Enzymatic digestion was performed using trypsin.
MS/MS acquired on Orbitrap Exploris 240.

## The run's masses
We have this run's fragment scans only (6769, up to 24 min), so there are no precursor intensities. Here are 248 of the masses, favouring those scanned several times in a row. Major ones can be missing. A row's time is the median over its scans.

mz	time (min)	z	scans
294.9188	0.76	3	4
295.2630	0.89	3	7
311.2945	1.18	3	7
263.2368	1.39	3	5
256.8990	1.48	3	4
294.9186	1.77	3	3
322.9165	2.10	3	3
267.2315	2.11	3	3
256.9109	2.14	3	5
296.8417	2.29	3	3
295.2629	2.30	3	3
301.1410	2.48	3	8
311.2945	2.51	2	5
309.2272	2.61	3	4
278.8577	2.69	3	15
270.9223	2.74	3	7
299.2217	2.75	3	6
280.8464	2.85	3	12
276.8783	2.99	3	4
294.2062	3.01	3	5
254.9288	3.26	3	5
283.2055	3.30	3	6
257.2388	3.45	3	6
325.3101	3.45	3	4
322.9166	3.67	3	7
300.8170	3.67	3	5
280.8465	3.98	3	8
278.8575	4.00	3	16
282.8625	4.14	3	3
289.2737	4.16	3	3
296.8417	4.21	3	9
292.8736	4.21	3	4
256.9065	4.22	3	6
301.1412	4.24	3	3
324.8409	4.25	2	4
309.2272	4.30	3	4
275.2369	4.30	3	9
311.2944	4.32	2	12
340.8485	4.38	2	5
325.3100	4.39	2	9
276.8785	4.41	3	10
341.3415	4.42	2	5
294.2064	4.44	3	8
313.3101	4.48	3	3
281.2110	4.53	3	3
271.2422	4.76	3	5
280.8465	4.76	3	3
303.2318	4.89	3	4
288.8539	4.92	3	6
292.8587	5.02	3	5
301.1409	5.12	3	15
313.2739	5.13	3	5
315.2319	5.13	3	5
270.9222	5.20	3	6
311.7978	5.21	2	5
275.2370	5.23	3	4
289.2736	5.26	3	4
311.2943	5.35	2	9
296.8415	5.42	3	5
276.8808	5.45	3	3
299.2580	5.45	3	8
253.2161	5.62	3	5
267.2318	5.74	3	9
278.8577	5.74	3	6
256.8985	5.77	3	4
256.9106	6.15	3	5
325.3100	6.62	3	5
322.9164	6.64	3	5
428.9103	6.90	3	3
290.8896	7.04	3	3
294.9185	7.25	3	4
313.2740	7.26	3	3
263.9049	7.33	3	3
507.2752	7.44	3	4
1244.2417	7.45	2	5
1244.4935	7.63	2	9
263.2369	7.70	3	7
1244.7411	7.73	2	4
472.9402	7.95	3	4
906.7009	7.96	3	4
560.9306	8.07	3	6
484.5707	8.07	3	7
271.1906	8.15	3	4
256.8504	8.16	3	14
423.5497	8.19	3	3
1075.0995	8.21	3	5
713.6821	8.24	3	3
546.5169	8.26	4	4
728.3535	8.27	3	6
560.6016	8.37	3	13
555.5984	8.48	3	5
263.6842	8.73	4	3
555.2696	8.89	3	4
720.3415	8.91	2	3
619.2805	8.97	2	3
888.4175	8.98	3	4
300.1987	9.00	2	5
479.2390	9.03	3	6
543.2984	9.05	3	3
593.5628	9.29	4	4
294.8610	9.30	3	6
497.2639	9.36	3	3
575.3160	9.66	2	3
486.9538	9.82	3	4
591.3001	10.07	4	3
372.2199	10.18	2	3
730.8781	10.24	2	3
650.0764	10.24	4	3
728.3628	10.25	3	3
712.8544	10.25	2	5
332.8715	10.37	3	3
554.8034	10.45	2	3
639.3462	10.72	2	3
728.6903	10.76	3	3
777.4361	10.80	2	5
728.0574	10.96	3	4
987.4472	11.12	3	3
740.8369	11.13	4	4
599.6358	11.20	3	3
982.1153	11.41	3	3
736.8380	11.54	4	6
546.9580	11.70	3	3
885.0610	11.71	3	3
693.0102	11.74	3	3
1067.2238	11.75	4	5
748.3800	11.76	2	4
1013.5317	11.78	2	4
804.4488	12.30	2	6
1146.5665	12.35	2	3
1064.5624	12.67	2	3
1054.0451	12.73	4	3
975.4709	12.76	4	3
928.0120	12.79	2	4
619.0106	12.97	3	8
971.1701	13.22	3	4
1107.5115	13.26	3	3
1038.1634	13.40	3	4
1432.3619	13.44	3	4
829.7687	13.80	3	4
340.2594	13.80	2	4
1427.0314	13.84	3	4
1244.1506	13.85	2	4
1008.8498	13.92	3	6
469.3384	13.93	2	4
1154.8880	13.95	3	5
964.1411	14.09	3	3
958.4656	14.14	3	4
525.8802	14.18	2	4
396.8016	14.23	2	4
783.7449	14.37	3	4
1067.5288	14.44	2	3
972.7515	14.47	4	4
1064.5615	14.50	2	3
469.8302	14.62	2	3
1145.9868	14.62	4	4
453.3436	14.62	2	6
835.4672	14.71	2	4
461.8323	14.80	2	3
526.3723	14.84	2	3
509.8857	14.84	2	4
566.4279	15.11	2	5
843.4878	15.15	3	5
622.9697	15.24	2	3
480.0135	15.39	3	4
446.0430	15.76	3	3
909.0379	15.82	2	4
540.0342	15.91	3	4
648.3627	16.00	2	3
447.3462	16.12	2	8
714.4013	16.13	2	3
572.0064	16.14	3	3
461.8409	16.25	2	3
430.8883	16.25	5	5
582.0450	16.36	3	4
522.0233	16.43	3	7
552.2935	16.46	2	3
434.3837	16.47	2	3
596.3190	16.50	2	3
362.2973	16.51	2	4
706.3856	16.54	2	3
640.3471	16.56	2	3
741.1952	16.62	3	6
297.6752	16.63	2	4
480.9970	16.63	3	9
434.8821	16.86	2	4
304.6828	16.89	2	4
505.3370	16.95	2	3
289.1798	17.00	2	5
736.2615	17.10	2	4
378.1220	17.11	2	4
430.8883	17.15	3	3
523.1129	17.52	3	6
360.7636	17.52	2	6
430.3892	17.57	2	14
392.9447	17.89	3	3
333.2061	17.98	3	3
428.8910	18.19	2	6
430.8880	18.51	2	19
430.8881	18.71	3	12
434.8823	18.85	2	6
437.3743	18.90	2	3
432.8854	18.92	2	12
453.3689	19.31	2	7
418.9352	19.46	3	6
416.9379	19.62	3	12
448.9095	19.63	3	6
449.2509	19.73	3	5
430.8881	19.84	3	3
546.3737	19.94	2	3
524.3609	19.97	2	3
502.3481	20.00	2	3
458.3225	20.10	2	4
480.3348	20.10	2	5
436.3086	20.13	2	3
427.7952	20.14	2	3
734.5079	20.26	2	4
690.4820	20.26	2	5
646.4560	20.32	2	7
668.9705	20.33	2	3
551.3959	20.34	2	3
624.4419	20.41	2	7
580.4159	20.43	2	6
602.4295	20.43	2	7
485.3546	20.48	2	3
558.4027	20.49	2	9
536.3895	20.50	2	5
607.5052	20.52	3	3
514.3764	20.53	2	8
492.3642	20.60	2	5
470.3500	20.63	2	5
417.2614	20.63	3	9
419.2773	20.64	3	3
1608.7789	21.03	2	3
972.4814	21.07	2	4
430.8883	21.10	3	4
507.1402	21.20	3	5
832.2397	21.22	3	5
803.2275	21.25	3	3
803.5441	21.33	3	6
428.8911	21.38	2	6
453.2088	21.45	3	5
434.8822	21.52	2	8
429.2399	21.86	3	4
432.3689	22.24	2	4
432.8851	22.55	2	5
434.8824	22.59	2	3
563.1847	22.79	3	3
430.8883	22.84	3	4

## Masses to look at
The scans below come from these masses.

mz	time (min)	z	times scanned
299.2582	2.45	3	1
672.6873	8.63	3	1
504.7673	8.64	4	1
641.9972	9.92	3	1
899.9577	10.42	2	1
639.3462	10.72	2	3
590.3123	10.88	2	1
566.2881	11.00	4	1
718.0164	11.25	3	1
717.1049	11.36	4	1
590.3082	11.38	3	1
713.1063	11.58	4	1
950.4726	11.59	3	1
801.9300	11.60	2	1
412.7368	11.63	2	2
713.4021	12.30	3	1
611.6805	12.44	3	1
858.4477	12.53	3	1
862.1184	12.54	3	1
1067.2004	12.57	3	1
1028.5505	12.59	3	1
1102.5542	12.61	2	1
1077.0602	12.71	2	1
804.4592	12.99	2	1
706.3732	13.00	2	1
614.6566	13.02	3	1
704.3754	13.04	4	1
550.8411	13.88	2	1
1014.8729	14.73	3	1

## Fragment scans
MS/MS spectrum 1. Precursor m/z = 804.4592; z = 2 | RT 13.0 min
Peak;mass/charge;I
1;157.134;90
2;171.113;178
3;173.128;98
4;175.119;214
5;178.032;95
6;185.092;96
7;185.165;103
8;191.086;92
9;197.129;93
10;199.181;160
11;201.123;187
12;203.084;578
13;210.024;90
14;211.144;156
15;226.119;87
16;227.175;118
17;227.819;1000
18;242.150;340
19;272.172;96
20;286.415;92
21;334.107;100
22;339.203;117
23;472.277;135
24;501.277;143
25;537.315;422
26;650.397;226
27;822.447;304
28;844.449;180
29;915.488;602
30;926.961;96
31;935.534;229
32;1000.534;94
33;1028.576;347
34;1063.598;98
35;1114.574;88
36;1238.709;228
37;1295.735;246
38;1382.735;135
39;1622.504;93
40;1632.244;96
Assigned peaks: 175.119 is y1 +R; 844.449 is y8; 915.488 is y9 +A; 1028.576 is y10 +L; 1238.709 is y12 +PL; 1295.735 is y13 +G; 171.113 is b2 +VA; 242.150 is b3 +A; 226.119 is int(AGP); 339.203 is int(AGPL)
Possible peptides: {"VAAAGPLLAAELDALGR": "99%"}
Likely also present: LLGNFQLGDIPPAPR (2+, m/z 804.45): 227.175 is b2; 272.172 is y2; 537.315 is y5; 650.397 is y6; 822.447 is y8; 935.534 is y9

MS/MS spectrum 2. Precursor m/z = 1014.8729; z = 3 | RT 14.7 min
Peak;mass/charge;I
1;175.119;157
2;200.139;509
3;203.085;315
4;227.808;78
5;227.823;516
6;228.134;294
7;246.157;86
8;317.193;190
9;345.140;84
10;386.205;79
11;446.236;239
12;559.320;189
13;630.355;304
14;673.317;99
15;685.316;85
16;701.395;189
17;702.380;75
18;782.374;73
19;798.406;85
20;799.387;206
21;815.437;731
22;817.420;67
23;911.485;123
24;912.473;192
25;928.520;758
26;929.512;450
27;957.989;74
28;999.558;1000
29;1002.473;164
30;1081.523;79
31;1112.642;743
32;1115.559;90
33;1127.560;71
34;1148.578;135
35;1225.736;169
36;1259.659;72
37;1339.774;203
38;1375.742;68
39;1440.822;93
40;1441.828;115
Assigned peaks: 175.119 is y1 +R; 246.157 is y2 +A; 317.193 is y3 +A; 446.236 is y4 +E; 559.320 is y5 +I; 630.355 is y6 +A; 701.395 is y7 +A; 815.437 is y8 +N; 928.520 is y9 +L; 999.558 is y10 +A; 1112.642 is y11 +L; 1225.736 is y12 +L; 1339.774 is y13 +N; 1440.822 is y14 +T; 228.134 is b2 +NI; 386.205 is b4 +GT; 685.316 is b7-18; 798.406 is b8-18; 799.387 is b8-17; 911.485 is b9-18; 912.473 is b9-17; 1127.560 is b11-18; 200.139 is a2; 345.140 is int(TDQ); 1441.828 is y14 13C
Possible peptides: {"NIGTSTELISEITDQTNLLALNAAIEAAR": "99%"}

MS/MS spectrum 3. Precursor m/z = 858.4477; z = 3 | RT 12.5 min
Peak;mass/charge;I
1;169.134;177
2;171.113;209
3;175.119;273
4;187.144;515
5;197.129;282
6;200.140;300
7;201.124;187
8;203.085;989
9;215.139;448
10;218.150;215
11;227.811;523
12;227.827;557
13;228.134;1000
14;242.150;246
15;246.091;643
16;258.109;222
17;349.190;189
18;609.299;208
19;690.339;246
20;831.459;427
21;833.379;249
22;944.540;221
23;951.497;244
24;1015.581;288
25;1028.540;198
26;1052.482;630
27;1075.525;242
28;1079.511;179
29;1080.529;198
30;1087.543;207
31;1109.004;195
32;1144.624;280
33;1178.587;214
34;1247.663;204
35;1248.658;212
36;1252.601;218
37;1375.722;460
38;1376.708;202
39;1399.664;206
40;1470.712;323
Assigned peaks: 218.150 is y2 +AK; 831.459 is y8; 944.540 is y9 +I; 1015.581 is y10 +A; 1144.624 is y11 +E; 215.139 is b2 +TI; 200.140 is y2-18; 201.124 is y2-17; 197.129 is b2-18; 187.144 is a2; 228.134 is int(GIG)
Possible peptides: {"TITISDN[+0.9840]GIGLSQQEAIDNLGTIAK": "80%"}

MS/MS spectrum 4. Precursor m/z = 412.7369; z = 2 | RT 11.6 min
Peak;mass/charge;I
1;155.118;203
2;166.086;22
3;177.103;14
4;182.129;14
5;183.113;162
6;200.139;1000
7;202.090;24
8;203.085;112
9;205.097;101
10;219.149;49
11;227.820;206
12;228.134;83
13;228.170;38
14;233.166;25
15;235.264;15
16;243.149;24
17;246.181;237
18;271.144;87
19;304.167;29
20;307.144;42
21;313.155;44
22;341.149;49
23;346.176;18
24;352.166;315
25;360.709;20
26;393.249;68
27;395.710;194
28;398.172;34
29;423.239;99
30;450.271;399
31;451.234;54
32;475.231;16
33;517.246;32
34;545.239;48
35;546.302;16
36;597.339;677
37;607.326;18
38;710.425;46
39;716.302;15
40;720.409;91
Assigned peaks: 246.181 is y2 +VK; 393.249 is y3 +F; 450.271 is y4 +G; 597.339 is y5 +F; 710.425 is y6 +I; 228.134 is b2 +NI; 228.170 is y2-18; 200.139 is a2; 177.103 is int(FG-28); 205.097 is int(FG); 304.167 is int(GFV); 352.166 is int(FGF); 451.234 is int(FGFV)
Possible peptides: {"NIFGFVK": "99%"}

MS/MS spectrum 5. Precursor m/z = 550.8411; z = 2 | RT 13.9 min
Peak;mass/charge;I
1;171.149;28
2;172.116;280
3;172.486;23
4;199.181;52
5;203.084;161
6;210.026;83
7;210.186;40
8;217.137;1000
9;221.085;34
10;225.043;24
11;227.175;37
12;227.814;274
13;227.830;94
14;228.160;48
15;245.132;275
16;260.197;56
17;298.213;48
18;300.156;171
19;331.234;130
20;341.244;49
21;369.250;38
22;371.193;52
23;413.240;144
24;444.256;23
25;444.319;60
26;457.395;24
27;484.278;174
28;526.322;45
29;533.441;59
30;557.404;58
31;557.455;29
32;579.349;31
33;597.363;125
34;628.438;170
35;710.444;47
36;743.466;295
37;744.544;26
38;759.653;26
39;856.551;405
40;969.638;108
Assigned peaks: 260.197 is y2 +LK; 331.234 is y3 +A; 444.319 is y4 +L; 557.404 is y5 +L; 628.438 is y6 +A; 743.466 is y7 +D; 856.551 is y8 +L; 969.638 is y9 +L; 245.132 is b2 +ML; 217.137 is a2; 199.181 is int(LL-28); 227.175 is int(LL); 298.213 is int(ALL); 300.156 is int(LDA); 369.250 is int(ALLA); 413.240 is int(LLDA)
Possible peptides: {"MLLDALLALK": "99%"}

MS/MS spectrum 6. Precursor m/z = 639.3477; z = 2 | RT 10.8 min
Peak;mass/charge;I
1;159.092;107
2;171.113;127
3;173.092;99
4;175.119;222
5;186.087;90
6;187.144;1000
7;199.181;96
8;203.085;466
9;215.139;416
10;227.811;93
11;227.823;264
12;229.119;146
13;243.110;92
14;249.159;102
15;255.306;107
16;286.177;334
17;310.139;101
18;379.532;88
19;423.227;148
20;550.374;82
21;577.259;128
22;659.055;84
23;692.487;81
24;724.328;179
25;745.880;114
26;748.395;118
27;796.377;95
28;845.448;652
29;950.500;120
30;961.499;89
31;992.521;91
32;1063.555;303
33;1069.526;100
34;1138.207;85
Assigned peaks: 175.119 is y1 +R; 748.395 is y7; 845.448 is y8 +P; 423.227 is y8^2+; 992.521 is y9 +F; 1063.555 is y10 +A; 215.139 is b2 +TI; 286.177 is b3 +A; 187.144 is a2; 186.087 is int(NA)
Possible peptides: {"TIAFPSSITNAR": "90%"}

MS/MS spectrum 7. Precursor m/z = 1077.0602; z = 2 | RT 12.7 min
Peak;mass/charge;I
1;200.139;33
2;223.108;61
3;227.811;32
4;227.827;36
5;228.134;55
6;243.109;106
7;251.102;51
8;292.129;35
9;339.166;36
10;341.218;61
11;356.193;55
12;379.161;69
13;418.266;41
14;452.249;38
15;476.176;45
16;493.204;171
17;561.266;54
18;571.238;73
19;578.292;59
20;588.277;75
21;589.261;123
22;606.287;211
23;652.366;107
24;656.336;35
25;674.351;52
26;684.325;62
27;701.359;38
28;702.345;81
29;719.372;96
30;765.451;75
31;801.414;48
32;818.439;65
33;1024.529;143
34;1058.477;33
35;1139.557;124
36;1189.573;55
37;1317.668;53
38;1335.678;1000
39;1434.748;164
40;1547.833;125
Assigned peaks: 418.266 is y4; 652.366 is y6 +SF; 765.451 is y7 +I; 1024.529 is y10 +GSD; 1139.557 is y11 +D; 1335.678 is y13 +PV; 1434.748 is y14 +V; 1547.833 is y15 +L; 251.102 is b2 +SY; 379.161 is b3 +Q; 493.204 is b4 +N; 606.287 is b5 +I; 719.372 is b6 +L; 818.439 is b7 +V; 1317.668 is y13-18; 476.176 is b4-17; 588.277 is b5-18; 589.261 is b5-17; 701.359 is b6-18; 702.345 is b6-17; 801.414 is b7-17; 223.108 is a2; 578.292 is a5; 200.139 is int(NI-28); 228.134 is int(NI); 243.109 is int(QN); 292.129 is int(YQ); 341.218 is int(NIL); 356.193 is int(QNI); 571.238 is int(PVDGSD)
Possible peptides: {"SYQNILVPVDGSDISFSAIK": "99%"}

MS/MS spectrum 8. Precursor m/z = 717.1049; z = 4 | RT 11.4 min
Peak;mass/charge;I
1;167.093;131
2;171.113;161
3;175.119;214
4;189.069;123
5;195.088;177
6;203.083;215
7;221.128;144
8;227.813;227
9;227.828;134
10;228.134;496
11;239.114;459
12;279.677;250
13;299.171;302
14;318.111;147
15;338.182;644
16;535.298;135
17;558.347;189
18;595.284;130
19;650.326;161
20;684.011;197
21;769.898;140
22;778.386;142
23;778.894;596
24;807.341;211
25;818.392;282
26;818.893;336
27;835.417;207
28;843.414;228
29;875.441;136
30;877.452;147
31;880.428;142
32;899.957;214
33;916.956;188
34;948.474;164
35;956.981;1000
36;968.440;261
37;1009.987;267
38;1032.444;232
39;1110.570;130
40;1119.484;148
Assigned peaks: 175.119 is y1 +R; 338.182 is y2 +Y; 1032.444 is y8; 1119.484 is y9 +S; 807.341 is y13^2+; 228.134 is b3 +AGV; 299.171 is b4 +A; 843.414 is b24^3+
Possible peptides: {"AGVAVADIKNLTVWGNHSPTM[+15.9949]YADYR": "90%"}

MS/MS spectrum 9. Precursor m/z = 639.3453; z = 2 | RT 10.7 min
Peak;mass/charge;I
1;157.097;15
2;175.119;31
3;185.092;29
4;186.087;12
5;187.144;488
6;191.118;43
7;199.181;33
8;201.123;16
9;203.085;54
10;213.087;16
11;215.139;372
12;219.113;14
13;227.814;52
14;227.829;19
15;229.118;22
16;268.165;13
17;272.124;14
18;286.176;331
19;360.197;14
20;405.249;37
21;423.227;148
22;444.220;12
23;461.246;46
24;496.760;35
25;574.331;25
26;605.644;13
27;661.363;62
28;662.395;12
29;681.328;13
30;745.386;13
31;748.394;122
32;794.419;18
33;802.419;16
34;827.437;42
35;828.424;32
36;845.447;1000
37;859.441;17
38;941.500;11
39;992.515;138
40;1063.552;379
The same precursor as scan 6 and at about the same time. Recurring here: scan 6's b2, b3, y1, y7, y8, y8^2+, y9 and y10.
Assigned peaks: 175.119 is y1 +R; 360.197 is y3 +NA; 461.246 is y4 +T; 574.331 is y5 +I; 661.363 is y6 +S; 748.394 is y7 +S; 845.447 is y8 +P; 423.227 is y8^2+; 992.515 is y9 +F; 496.760 is y9^2+; 1063.552 is y10 +A; 215.139 is b2 +TI; 286.176 is b3 +A; 444.220 is y4-17; 827.437 is y8-18; 828.424 is y8-17; 268.165 is b3-18; 187.144 is a2; 157.097 is int(PS-28); 185.092 is int(PS); 186.087 is int(NA); 191.118 is int(AF-28); 201.123 is int(SI); 219.113 is int(AF); 272.124 is int(PSS)
Possible peptides: {"TIAFPSSITNAR": "99%"}

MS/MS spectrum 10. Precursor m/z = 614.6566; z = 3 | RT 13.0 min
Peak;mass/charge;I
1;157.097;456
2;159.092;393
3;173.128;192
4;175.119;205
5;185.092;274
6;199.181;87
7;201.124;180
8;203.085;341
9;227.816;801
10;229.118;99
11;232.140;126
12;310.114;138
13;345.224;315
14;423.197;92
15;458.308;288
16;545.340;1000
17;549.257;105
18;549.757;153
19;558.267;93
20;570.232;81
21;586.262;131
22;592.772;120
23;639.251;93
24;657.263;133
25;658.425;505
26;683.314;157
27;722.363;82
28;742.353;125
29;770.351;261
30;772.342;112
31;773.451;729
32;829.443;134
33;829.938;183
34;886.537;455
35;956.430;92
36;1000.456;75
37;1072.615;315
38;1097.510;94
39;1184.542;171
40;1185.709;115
Assigned peaks: 175.119 is y1 +R; 232.140 is y2 +G; 345.224 is y3 +L; 458.308 is y4 +I; 545.340 is y5 +S; 658.425 is y6 +I; 773.451 is y7 +D; 886.537 is y8 +L; 1072.615 is y9 +W; 1185.709 is y10 +L; 829.443 is y14^2+; 185.092 is b2 +SP; 657.263 is b6; 770.351 is b7 +L; 956.430 is b8 +W; 1184.542 is b10 +LD; 592.772 is b10^2+; 639.251 is b6-18; 157.097 is a2; 742.353 is a7; 173.128 is int(IS-28); 201.124 is int(IS); 229.118 is int(LD); 310.114 is int(GDH); 423.197 is int(GDHL); 570.232 is int(PYGDH); 683.314 is int(PYGDHL); 159.092 is imm. W; 829.938 is y14^2+ 13C
Possible peptides: {"SPYGDHLWLDISILGR": "99%"}

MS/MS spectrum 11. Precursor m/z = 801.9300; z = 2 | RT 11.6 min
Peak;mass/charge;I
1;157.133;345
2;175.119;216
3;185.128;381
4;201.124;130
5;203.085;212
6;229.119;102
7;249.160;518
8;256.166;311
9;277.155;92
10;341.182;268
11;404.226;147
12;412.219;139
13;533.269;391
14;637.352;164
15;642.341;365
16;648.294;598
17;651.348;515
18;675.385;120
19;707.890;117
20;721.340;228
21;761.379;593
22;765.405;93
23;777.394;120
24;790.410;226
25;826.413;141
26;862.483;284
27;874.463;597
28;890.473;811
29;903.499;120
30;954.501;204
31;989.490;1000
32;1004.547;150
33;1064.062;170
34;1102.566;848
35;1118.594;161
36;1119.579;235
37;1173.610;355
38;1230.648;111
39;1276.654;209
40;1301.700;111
Assigned peaks: 675.385 is y6; 790.410 is y7 +D; 903.499 is y8 +L; 1004.547 is y9 +T; 1118.594 is y10 +N; 1276.654 is y12 +GT; 185.128 is b2 +AL; 256.166 is b3 +A; 157.133 is a2
Possible peptides: {"ALAAGTNTLDALNMVK": "99%"}
Likely also present: YITDRQLPDKAIDLIDEAASR (3+, m/z 801.76): 175.119 is y1; 277.155 is b2; 404.226 is y4; 533.269 is y5; 648.294 is y6; 761.379 is y7; 777.394 is b6; 874.463 is y8; 890.473 is b7; 989.490 is y9; 1173.610 is y11; 1230.648 is b10; 1301.700 is y12

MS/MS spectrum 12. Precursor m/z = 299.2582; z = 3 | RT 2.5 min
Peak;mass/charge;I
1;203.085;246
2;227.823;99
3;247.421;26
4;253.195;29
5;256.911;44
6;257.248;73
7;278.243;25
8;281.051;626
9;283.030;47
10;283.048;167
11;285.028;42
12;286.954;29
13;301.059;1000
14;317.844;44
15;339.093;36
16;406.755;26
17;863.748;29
Assigned peaks: none made
Possible peptides: no peptide assigned

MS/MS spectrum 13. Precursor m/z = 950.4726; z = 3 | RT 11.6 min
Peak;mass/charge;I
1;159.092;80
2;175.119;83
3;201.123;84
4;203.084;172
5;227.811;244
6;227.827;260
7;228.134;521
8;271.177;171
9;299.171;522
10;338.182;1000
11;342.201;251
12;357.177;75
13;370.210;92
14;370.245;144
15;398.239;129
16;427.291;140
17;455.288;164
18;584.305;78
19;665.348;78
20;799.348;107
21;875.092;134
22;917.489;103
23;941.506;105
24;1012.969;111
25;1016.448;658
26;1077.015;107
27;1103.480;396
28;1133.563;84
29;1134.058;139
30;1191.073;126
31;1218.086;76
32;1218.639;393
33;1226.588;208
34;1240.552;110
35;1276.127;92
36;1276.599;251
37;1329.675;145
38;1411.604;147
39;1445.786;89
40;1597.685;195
Against scan 8, the neutral mass is about 15.99 Da lighter. Shared peaks include that scan's b3, b4, y1 and y2. Moved by the same mass, divided by the ion's charge: scan 8's y8 to 1016.448, y9 to 1103.480, y13^2+ to 799.348.
Assigned peaks: 175.119 is y1 +R; 338.182 is y2 +Y; 1016.448 is y8; 1103.480 is y9 +S; 1240.552 is y10 +H; 1411.604 is y12 +GN; 1597.685 is y13 +W; 799.348 is y13^2+; 1012.969 is y17^2+; 1077.015 is y18^2+ +K; 1133.563 is y19^2+ +I; 1191.073 is y20^2+ +D; 1226.588 is y21^2+ +A; 1276.127 is y22^2+ +V; 228.134 is b3 +AGV; 299.171 is b4 +A; 398.239 is b5 +V; 584.305 is b7 +AD; 917.489 is b18^2+; 1218.086 is y21-17^2+; 271.177 is a4; 370.245 is a5; 201.123 is int(TV); 357.177 is int(AVAD); 159.092 is imm. W; 1134.058 is y19^2+ 13C
Possible peptides: {"AGVAVADIKNLTVWGNHSPTMYADYR": "99%"}

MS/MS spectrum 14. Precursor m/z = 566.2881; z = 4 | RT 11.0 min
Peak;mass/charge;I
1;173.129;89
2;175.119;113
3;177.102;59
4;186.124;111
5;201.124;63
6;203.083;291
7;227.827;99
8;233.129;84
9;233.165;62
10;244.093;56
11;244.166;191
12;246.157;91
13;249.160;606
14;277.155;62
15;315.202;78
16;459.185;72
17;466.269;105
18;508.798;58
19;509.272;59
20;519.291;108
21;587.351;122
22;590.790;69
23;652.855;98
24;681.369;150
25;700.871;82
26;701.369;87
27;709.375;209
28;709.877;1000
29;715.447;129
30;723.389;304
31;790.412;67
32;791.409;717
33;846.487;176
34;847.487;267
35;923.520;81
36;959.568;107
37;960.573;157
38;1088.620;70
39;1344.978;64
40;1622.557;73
Assigned peaks: 244.166 is y2 +PK; 315.202 is y3 +A; 519.291 is y5 +GF; 723.389 is y7 +GF; 186.124 is b2 +GK; 590.790 is b10^2+
Possible peptides: {"GKQKYDNQFAPYVGFGFAPK": "90%"}

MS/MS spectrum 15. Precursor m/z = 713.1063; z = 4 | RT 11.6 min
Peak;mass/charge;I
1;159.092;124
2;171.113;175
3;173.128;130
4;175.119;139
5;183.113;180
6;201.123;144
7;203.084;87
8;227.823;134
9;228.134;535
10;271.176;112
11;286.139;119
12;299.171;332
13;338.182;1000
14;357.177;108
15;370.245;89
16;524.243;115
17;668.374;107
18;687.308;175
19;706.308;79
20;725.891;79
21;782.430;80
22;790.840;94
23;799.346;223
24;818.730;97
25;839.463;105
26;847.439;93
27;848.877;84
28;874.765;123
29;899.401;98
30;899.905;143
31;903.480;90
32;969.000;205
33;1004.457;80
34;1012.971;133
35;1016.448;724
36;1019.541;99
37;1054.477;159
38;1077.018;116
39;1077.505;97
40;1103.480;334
The same neutral mass as scan 13, in a different charge state and at about the same time. The peaks in common include that scan's b4, y1, y2, y8, y9, y13^2+, y17^2+ and y18^2+.
Assigned peaks: 175.119 is y1 +R; 338.182 is y2 +Y; 524.243 is y4 +AD; 687.308 is y5 +Y; 1016.448 is y8 +PTM; 1103.480 is y9 +S; 706.308 is y12^2+ +GNH; 799.346 is y13^2+ +W; 848.877 is y14^2+ +V; 899.401 is y15^2+ +T; 1012.971 is y17^2+ +NL; 1077.018 is y18^2+ +K; 874.765 is y23^3+; 228.134 is b3 +AGV; 299.171 is b4 +A; 790.840 is y13-17^2+; 1004.457 is y17-17^2+; 271.176 is a4; 171.113 is int(VA); 173.128 is int(TV-28); 183.113 is int(TV-18); 201.123 is int(TV); 286.139 is int(VAD); 357.177 is int(AVAD); 159.092 is imm. W; 899.905 is y15^2+ 13C
Possible peptides: {"AGVAVADIKNLTVWGNHSPTMYADYR": "99%"}

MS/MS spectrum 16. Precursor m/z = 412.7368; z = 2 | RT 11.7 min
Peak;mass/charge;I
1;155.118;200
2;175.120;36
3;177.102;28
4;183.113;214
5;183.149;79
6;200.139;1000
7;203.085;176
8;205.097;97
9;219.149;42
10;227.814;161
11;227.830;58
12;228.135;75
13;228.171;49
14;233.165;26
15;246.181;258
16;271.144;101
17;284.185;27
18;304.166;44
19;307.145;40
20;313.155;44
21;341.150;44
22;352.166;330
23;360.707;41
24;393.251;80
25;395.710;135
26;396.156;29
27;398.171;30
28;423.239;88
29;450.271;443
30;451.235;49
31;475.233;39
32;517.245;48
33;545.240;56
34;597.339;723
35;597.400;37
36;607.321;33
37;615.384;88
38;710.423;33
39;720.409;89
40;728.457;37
The same precursor as scan 4 and at about the same time. Shared peaks include scan 4's b2, y2, y3, y4, y5 and y6.
Assigned peaks: 246.181 is y2 +VK; 393.251 is y3 +F; 450.271 is y4 +G; 597.339 is y5 +F; 710.423 is y6 +I; 228.135 is b2 +NI; 228.171 is y2-18; 200.139 is a2; 177.102 is int(FG-28); 205.097 is int(FG); 304.166 is int(GFV); 352.166 is int(FGF); 451.235 is int(FGFV)
Possible peptides: {"NIFGFVK": "99%"}

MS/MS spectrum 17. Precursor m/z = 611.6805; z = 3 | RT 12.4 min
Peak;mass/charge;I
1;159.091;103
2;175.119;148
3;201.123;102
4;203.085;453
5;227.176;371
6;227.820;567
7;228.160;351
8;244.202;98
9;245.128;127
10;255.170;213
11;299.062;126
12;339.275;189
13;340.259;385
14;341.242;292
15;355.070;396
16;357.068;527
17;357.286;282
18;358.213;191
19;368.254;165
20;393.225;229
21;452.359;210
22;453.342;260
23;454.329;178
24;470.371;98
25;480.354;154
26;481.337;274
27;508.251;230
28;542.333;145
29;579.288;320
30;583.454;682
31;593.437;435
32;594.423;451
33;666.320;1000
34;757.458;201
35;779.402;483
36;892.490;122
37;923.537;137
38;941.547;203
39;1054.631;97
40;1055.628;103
Assigned peaks: 175.119 is y1 +R; 393.225 is y3 +FA; 508.251 is y4 +D; 579.288 is y5 +A; 666.320 is y6 +S; 779.402 is y7 +L; 892.490 is y8 +I; 757.458 is b7; 941.547 is b9 +PS; 1054.631 is b10 +I; 923.537 is b9-18; 358.213 is int(PFL); 542.333 is int(PFLIA); 1055.628 is b10 13C
Possible peptides: {"SKPFLIAPSILSADFAR": "99%"}

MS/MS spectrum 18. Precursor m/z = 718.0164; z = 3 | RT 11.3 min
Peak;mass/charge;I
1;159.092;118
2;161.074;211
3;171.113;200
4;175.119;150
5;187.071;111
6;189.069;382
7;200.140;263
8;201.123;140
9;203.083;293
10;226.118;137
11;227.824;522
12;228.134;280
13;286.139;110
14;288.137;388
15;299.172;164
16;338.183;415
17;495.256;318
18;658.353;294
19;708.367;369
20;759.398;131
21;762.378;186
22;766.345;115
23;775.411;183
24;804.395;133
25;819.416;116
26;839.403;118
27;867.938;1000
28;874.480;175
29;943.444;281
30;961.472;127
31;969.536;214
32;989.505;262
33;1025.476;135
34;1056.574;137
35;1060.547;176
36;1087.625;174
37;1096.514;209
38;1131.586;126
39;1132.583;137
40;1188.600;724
Assigned peaks: 708.367 is y7; 839.403 is y8 +M; 1025.476 is y10 +DA; 1096.514 is y11 +A; 943.444 is b9
Possible peptides: {"ESKGQLDANIADAMGFGSVNK": "45%", "ESKGQIDANIADAMGFGSVNK": "45%"}
The sequence fits with Ile and with Leu.

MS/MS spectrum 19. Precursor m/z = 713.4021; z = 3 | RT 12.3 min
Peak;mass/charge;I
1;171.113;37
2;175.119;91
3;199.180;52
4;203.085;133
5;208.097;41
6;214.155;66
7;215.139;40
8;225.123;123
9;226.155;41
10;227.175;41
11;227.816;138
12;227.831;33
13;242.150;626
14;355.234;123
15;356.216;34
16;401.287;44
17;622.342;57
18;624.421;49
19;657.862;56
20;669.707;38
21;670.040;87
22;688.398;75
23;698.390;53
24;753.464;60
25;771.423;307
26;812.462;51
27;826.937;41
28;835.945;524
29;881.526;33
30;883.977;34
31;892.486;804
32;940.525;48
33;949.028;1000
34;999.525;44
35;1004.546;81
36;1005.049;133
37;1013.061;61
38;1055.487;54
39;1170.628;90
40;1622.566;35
Assigned peaks: 175.119 is y1 +R; 401.287 is y3 +LL; 688.398 is y6 +ASE; 622.342 is y12^2+; 657.862 is y13^2+ +A; 771.423 is y15^2+ +IN; 835.945 is y16^2+ +E; 892.486 is y17^2+ +I; 949.028 is y18^2+ +I; 1013.061 is y19^2+ +Q; 242.150 is b2 +IQ; 355.234 is b3 +I; 999.525 is y9-17; 826.937 is y16-18^2+; 883.977 is y17-17^2+; 1004.546 is y19-17^2+; 225.123 is b2-17; 214.155 is a2; 171.113 is int(GI); 199.180 is int(II-28); 227.175 is int(II); 356.216 is int(IIE); 1005.049 is y19-17^2+ 13C
Possible peptides: {"IQIIEINAGGIGRDASELLR": "99%"}

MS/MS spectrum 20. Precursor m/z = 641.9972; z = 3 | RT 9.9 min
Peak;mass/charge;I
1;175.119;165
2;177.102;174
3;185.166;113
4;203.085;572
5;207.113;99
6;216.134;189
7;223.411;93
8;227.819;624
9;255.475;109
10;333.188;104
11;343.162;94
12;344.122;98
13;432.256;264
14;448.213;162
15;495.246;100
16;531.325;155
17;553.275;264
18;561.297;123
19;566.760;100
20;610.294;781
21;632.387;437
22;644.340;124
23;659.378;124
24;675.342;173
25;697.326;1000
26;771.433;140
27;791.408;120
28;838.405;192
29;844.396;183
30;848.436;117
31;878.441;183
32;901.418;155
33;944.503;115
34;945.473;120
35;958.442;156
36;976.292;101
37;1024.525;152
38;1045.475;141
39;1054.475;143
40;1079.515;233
Assigned peaks: 175.119 is y1 +R; 333.188 is y3 +AS; 448.213 is y4 +D; 561.297 is y5 +I; 675.342 is y6 +N; 838.405 is y7 +Y; 1054.475 is y9 +SE; 771.433 is b8
Possible peptides: {"ANSVKSALVSEYNIDASR": "90%"}

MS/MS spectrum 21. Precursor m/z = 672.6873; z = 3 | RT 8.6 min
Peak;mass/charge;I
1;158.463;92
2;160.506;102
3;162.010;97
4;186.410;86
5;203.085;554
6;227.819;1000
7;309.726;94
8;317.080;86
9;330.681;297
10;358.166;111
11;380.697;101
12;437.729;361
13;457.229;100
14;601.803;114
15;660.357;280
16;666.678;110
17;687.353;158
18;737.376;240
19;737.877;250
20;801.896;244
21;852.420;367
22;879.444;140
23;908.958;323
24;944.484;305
Assigned peaks: 660.357 is y7; 330.681 is y7^2+; 437.729 is y9^2+ +VD; 601.803 is y13^2+; 737.376 is y16^2+ +TGI; 801.896 is y17^2+ +E; 852.420 is y18^2+ +T; 908.958 is y19^2+ +L; 944.484 is y20^2+ +A; 666.678 is precursor-18^3+; 737.877 is y16^2+ 13C
Possible peptides: {"KALTETGIAAADVDGTGRGGR": "90%"}

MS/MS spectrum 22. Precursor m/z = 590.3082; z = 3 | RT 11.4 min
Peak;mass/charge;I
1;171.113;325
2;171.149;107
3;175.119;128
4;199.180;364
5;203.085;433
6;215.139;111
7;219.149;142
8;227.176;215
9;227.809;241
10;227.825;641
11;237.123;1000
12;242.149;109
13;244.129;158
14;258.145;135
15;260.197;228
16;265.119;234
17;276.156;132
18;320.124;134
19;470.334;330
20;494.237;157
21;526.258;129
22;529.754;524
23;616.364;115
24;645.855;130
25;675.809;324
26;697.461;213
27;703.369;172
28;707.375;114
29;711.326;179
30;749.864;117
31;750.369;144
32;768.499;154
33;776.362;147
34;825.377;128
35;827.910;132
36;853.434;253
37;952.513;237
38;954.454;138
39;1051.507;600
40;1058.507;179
Assigned peaks: 260.197 is y2 +LK; 616.364 is y6; 645.855 is y12^2+; 703.369 is y13^2+ +D; 265.119 is b2 +TY; 711.326 is b13-17^2+; 237.123 is a2; 242.149 is int(GLA); 320.124 is int(DGF)
Possible peptides: {"TYVDGFNKDLDGLALK": "90%", "IGVFGDKPPFGYVDEK via the M+1 peak": "5%"}
Another sequence also explains some of the peaks.

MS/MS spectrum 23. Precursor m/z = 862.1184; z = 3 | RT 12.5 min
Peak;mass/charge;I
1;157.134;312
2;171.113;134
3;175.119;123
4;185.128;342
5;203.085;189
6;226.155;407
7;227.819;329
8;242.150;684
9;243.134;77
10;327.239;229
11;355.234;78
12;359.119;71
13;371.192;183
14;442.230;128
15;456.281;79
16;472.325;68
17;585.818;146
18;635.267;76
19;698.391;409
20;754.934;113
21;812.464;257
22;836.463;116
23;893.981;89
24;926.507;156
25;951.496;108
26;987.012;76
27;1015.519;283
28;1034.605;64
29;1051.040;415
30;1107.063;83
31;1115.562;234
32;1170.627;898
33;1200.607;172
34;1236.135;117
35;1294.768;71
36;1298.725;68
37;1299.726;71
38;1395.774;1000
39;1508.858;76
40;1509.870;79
Assigned peaks: 175.119 is y1 +R; 472.325 is y4 +LLA; 812.464 is y7 +PNE; 926.507 is y8 +N; 1170.627 is y10 +PF; 585.818 is y10^2+; 1298.725 is y11 +K; 1395.774 is y12 +P; 698.391 is y12^2+; 1508.858 is y13 +L; 754.934 is y13^2+; 836.463 is y14^2+ +Y; 893.981 is y15^2+ +D; 951.496 is y16^2+ +D; 987.012 is y17^2+ +A; 1015.519 is y18^2+ +G; 1051.040 is y19^2+ +A; 1115.562 is y20^2+ +E; 1200.607 is y22^2+ +GL; 1236.135 is y23^2+ +A; 185.128 is b2 +IA; 242.150 is b3 +G; 355.234 is b4 +L; 157.134 is a2; 327.239 is a4; 171.113 is int(GL); 226.155 is int(PK); 243.134 is int(LE); 359.119 is int(GADD); 371.192 is int(AGLE); 1299.726 is y11 13C; 1509.870 is y13 13C
Possible peptides: {"IAGLEAGADDYLPKPFNPNELLAR": "99%"}

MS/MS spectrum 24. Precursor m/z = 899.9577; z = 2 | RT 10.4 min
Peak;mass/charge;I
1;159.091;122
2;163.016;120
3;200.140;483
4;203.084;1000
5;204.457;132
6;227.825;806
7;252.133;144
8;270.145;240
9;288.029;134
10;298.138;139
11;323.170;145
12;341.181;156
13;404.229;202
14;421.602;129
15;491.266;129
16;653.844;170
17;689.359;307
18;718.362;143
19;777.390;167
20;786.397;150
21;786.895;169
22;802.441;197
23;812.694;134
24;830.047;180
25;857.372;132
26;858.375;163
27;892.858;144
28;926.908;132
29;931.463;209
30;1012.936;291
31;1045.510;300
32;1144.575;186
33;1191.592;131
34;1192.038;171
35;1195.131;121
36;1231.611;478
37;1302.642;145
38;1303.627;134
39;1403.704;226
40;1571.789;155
Assigned peaks: 404.229 is y3 +AWK; 718.362 is y6 +NAE; 931.463 is y8 +NV; 1045.510 is y9 +N; 1144.575 is y10 +V; 1231.611 is y11 +S; 1302.642 is y12 +A; 1403.704 is y13 +T; 1571.789 is y15 +PA; 786.397 is y15^2+; 777.390 is y15-18^2+; 200.140 is a2; 252.133 is int(PAT-18); 270.145 is int(PAT); 341.181 is int(PATA); 159.091 is imm. W; 786.895 is y15^2+ 13C
Possible peptides: {"NLPATASVNNVNAEAWK": "99%"}

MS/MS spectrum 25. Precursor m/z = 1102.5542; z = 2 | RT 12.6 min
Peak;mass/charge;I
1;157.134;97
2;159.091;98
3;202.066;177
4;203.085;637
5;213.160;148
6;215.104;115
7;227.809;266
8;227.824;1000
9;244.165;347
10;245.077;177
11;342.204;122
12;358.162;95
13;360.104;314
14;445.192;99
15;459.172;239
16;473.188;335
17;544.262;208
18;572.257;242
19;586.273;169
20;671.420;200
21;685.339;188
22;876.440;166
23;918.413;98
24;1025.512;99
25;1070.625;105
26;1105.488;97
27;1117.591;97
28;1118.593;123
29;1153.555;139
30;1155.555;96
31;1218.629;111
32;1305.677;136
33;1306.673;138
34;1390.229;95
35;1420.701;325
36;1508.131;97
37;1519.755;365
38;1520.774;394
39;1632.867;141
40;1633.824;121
Assigned peaks: 244.165 is y2 +PK; 876.440 is y7; 1117.591 is y10 +GAL; 1218.629 is y11 +T; 1305.677 is y12 +S; 1420.701 is y13 +D; 1519.755 is y14 +V; 1632.867 is y15 +I; 215.104 is b2 +VD; 459.172 is b4 +ED; 572.257 is b5 +L; 685.339 is b6 +I; 544.262 is a5; 342.204 is int(DLI); 358.162 is int(EDL); 360.104 is int(DED); 473.188 is int(DEDL); 1118.593 is y10 13C; 1306.673 is y12 13C
Possible peptides: {"VDEDLIVDSTGALEFQEVPK": "99%"}

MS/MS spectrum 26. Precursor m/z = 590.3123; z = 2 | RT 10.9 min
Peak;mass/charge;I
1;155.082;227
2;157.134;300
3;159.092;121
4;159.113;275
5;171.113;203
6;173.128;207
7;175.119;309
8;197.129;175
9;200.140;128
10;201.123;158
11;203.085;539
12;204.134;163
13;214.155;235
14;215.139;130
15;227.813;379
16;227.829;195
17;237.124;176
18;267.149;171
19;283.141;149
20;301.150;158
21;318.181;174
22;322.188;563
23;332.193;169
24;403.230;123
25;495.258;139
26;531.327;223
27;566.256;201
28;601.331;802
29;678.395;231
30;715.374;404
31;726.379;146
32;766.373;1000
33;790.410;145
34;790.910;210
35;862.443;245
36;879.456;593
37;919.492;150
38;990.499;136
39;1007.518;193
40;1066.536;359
Assigned peaks: 204.134 is y2 +GK; 332.193 is y3 +Q; 403.230 is y4 +A; 601.331 is y6 +PT; 715.374 is y7 +N; 862.443 is y8 +F; 1066.536 is y10 +GF; 171.113 is b2 +IG; 318.181 is b3 +F
Possible peptides: {"IGFFNPTAQGK": "99%"}
Likely also present: ATQISIEDFR (2+, m/z 590.30): 175.119 is y1; 301.150 is b3; 322.188 is y2; 566.256 is y4; 766.373 is y6; 879.456 is y7; 1007.518 is y8

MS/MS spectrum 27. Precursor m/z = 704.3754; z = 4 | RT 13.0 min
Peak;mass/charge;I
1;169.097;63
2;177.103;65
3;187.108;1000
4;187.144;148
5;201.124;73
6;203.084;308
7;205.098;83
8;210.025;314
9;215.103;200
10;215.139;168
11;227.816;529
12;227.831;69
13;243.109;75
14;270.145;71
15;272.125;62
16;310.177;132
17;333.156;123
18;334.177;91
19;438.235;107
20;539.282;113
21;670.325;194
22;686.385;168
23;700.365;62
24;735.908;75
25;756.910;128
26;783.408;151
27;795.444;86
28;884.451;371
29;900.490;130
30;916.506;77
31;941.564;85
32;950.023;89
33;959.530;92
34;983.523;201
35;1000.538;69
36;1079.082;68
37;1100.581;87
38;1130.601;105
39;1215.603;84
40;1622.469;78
Assigned peaks: 310.177 is y2 +YK; 438.235 is y4 +GA; 539.282 is y5 +T; 270.145 is y5^2+; 670.325 is y6 +M; 783.408 is y7 +I; 884.451 is y8 +T; 983.523 is y9 +V; 1130.601 is y10 +F; 900.490 is y24^3+; 215.103 is b2 +DV; 272.125 is b3 +G; 187.108 is a2; 177.103 is int(GF-28); 187.144 is int(TI-28); 201.124 is int(VT); 205.098 is int(GF); 215.139 is int(TI); 243.109 is int(NQ); 333.156 is int(GFQ)
Possible peptides: {"DVGFQLGLKDKQINQFVTIMTGAYK": "90%"}

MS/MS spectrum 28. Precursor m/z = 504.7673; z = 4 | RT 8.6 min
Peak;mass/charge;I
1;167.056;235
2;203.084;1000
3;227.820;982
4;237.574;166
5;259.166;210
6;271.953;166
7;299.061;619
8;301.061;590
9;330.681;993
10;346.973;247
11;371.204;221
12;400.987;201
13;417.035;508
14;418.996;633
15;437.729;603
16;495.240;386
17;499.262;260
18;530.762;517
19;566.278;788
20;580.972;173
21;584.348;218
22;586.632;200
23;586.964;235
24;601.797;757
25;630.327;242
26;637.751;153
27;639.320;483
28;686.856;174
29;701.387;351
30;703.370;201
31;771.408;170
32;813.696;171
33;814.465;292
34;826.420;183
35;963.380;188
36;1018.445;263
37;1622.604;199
Same neutral mass as scan 21, at another charge and at about the same time. Recurring here: that scan's y7^2+, y9^2+ and y13^2+.
Assigned peaks: 330.681 is y7^2+; 437.729 is y9^2+ +VD; 495.240 is y10^2+ +D; 530.762 is y11^2+ +A; 566.278 is y12^2+ +A; 601.797 is y13^2+ +A; 686.856 is y15^2+ +GI; 701.387 is b7; 814.465 is b8 +I
Possible peptides: {"KALTETGIAAADVDGTGRGGR": "90%"}

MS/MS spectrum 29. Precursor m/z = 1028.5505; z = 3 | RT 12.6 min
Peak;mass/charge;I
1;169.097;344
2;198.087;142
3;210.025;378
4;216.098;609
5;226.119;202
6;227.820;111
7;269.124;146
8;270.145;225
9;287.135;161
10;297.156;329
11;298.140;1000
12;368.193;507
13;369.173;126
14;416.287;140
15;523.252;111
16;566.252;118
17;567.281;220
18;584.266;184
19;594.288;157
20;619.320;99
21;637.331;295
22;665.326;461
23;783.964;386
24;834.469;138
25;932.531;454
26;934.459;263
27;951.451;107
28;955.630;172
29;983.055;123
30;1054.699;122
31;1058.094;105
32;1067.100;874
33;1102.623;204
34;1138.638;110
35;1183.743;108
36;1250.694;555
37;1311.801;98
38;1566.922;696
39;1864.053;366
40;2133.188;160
Assigned peaks: 416.287 is y4; 955.630 is y9; 1054.699 is y10 +V; 1183.743 is y11 +E; 1311.801 is y12 +Q; 1566.922 is y15 +PSA; 783.964 is y15^2+; 1864.053 is y18 +PAE; 932.531 is y18^2+; 983.055 is y19^2+ +T; 2133.188 is y21 +PA; 1067.100 is y21^2+; 1102.623 is y22^2+ +A; 1250.694 is y25^2+ +PQA; 216.098 is b2 +NT; 287.135 is b3 +A; 584.266 is b6 +PAE; 951.451 is b10; 1058.094 is y21-18^2+; 198.087 is b2-18; 269.124 is b3-18; 566.252 is b6-18; 169.097 is int(AP); 226.119 is int(PQ); 270.145 is int(TAP); 297.156 is int(PQA); 298.140 is int(PAE); 368.193 is int(PQAA); 523.252 is int(PAEPQ); 567.281 is int(PATPAE); 594.288 is int(PAEPQA)
Possible peptides: {"NTAPAEPQAAPATPAEPSAQEVANKLLGLVK": "90%"}

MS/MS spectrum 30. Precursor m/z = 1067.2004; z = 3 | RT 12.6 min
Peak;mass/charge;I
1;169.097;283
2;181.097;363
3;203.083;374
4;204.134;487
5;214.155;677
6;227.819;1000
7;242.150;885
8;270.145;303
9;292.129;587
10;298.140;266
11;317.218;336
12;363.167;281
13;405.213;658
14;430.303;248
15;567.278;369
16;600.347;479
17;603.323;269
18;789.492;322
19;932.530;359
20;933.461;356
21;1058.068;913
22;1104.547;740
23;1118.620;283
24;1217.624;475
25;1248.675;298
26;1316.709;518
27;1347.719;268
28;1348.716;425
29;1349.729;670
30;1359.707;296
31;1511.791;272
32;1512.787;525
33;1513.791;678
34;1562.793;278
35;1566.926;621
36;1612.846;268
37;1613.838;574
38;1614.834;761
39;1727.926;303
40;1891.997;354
Assigned peaks: 204.134 is y2 +GK; 933.461 is y9; 363.167 is b3 +FSQ; 1359.707 is b27-18^2+
Possible peptides: {"FSQSGSEMSALLGRIPSAVGYQPTLASEMGK": "60%"}

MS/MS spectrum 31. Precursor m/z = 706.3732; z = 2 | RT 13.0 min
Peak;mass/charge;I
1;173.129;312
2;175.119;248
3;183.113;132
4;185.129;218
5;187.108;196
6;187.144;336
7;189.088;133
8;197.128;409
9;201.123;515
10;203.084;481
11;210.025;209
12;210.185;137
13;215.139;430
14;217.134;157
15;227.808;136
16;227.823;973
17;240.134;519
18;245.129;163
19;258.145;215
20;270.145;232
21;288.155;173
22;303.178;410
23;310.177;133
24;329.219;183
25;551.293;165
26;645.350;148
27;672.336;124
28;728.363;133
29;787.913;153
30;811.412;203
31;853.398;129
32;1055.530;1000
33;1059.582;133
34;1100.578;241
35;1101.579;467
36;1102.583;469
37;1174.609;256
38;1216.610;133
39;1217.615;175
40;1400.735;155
Assigned peaks: 175.119 is y1 +R; 303.178 is y2 +Q; 811.412 is y6; 1055.530 is y8 +PF; 201.123 is b2 +VT; 258.145 is b3 +G; 183.113 is b2-18; 240.134 is b3-18; 173.129 is a2
Possible peptides: {"VTGVPFFVFDQR": "99%"}

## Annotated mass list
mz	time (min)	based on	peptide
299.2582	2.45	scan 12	unlabelled
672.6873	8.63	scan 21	KALTETGIAAADVDGTGRGGR
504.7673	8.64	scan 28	KALTETGIAAADVDGTGRGGR
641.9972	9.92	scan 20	ANSVKSALVSEYNIDASR
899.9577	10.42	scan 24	NLPATASVNNVNAEAWK
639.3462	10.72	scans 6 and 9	TIAFPSSITNAR
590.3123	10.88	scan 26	IGFFNPTAQGK
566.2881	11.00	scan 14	GKQKYDNQFAPYVGFGFAPK
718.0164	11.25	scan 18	ESKGQLDANIADAMGFGSVNK (I or L uncertain)
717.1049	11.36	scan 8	AGVAVADIKNLTVWGNHSPTM[+15.9949]YADYR
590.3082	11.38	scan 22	TYVDGFNKDLDGLALK
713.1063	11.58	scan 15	AGVAVADIKNLTVWGNHSPTMYADYR
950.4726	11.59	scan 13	AGVAVADIKNLTVWGNHSPTMYADYR
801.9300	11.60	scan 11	ALAAGTNTLDALNMVK
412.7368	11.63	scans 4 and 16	NIFGFVK
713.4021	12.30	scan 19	IQIIEINAGGIGRDASELLR
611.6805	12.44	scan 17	SKPFLIAPSILSADFAR
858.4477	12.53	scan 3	TITISDN[+0.9840]GIGLSQQEAIDNLGTIAK (uncertain)
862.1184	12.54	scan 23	IAGLEAGADDYLPKPFNPNELLAR
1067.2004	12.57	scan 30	FSQSGSEMSALLGRIPSAVGYQPTLASEMGK (uncertain)
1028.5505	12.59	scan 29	NTAPAEPQAAPATPAEPSAQEVANKLLGLVK
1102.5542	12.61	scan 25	VDEDLIVDSTGALEFQEVPK
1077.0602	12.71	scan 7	SYQNILVPVDGSDISFSAIK
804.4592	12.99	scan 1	VAAAGPLLAAELDALGR
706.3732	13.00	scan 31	VTGVPFFVFDQR
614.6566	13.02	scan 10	SPYGDHLWLDISILGR
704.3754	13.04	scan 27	DVGFQLGLKDKQINQFVTIMTGAYK
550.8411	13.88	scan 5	MLLDALLALK
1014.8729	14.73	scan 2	NIGTSTELISEITDQTNLLALNAAIEAAR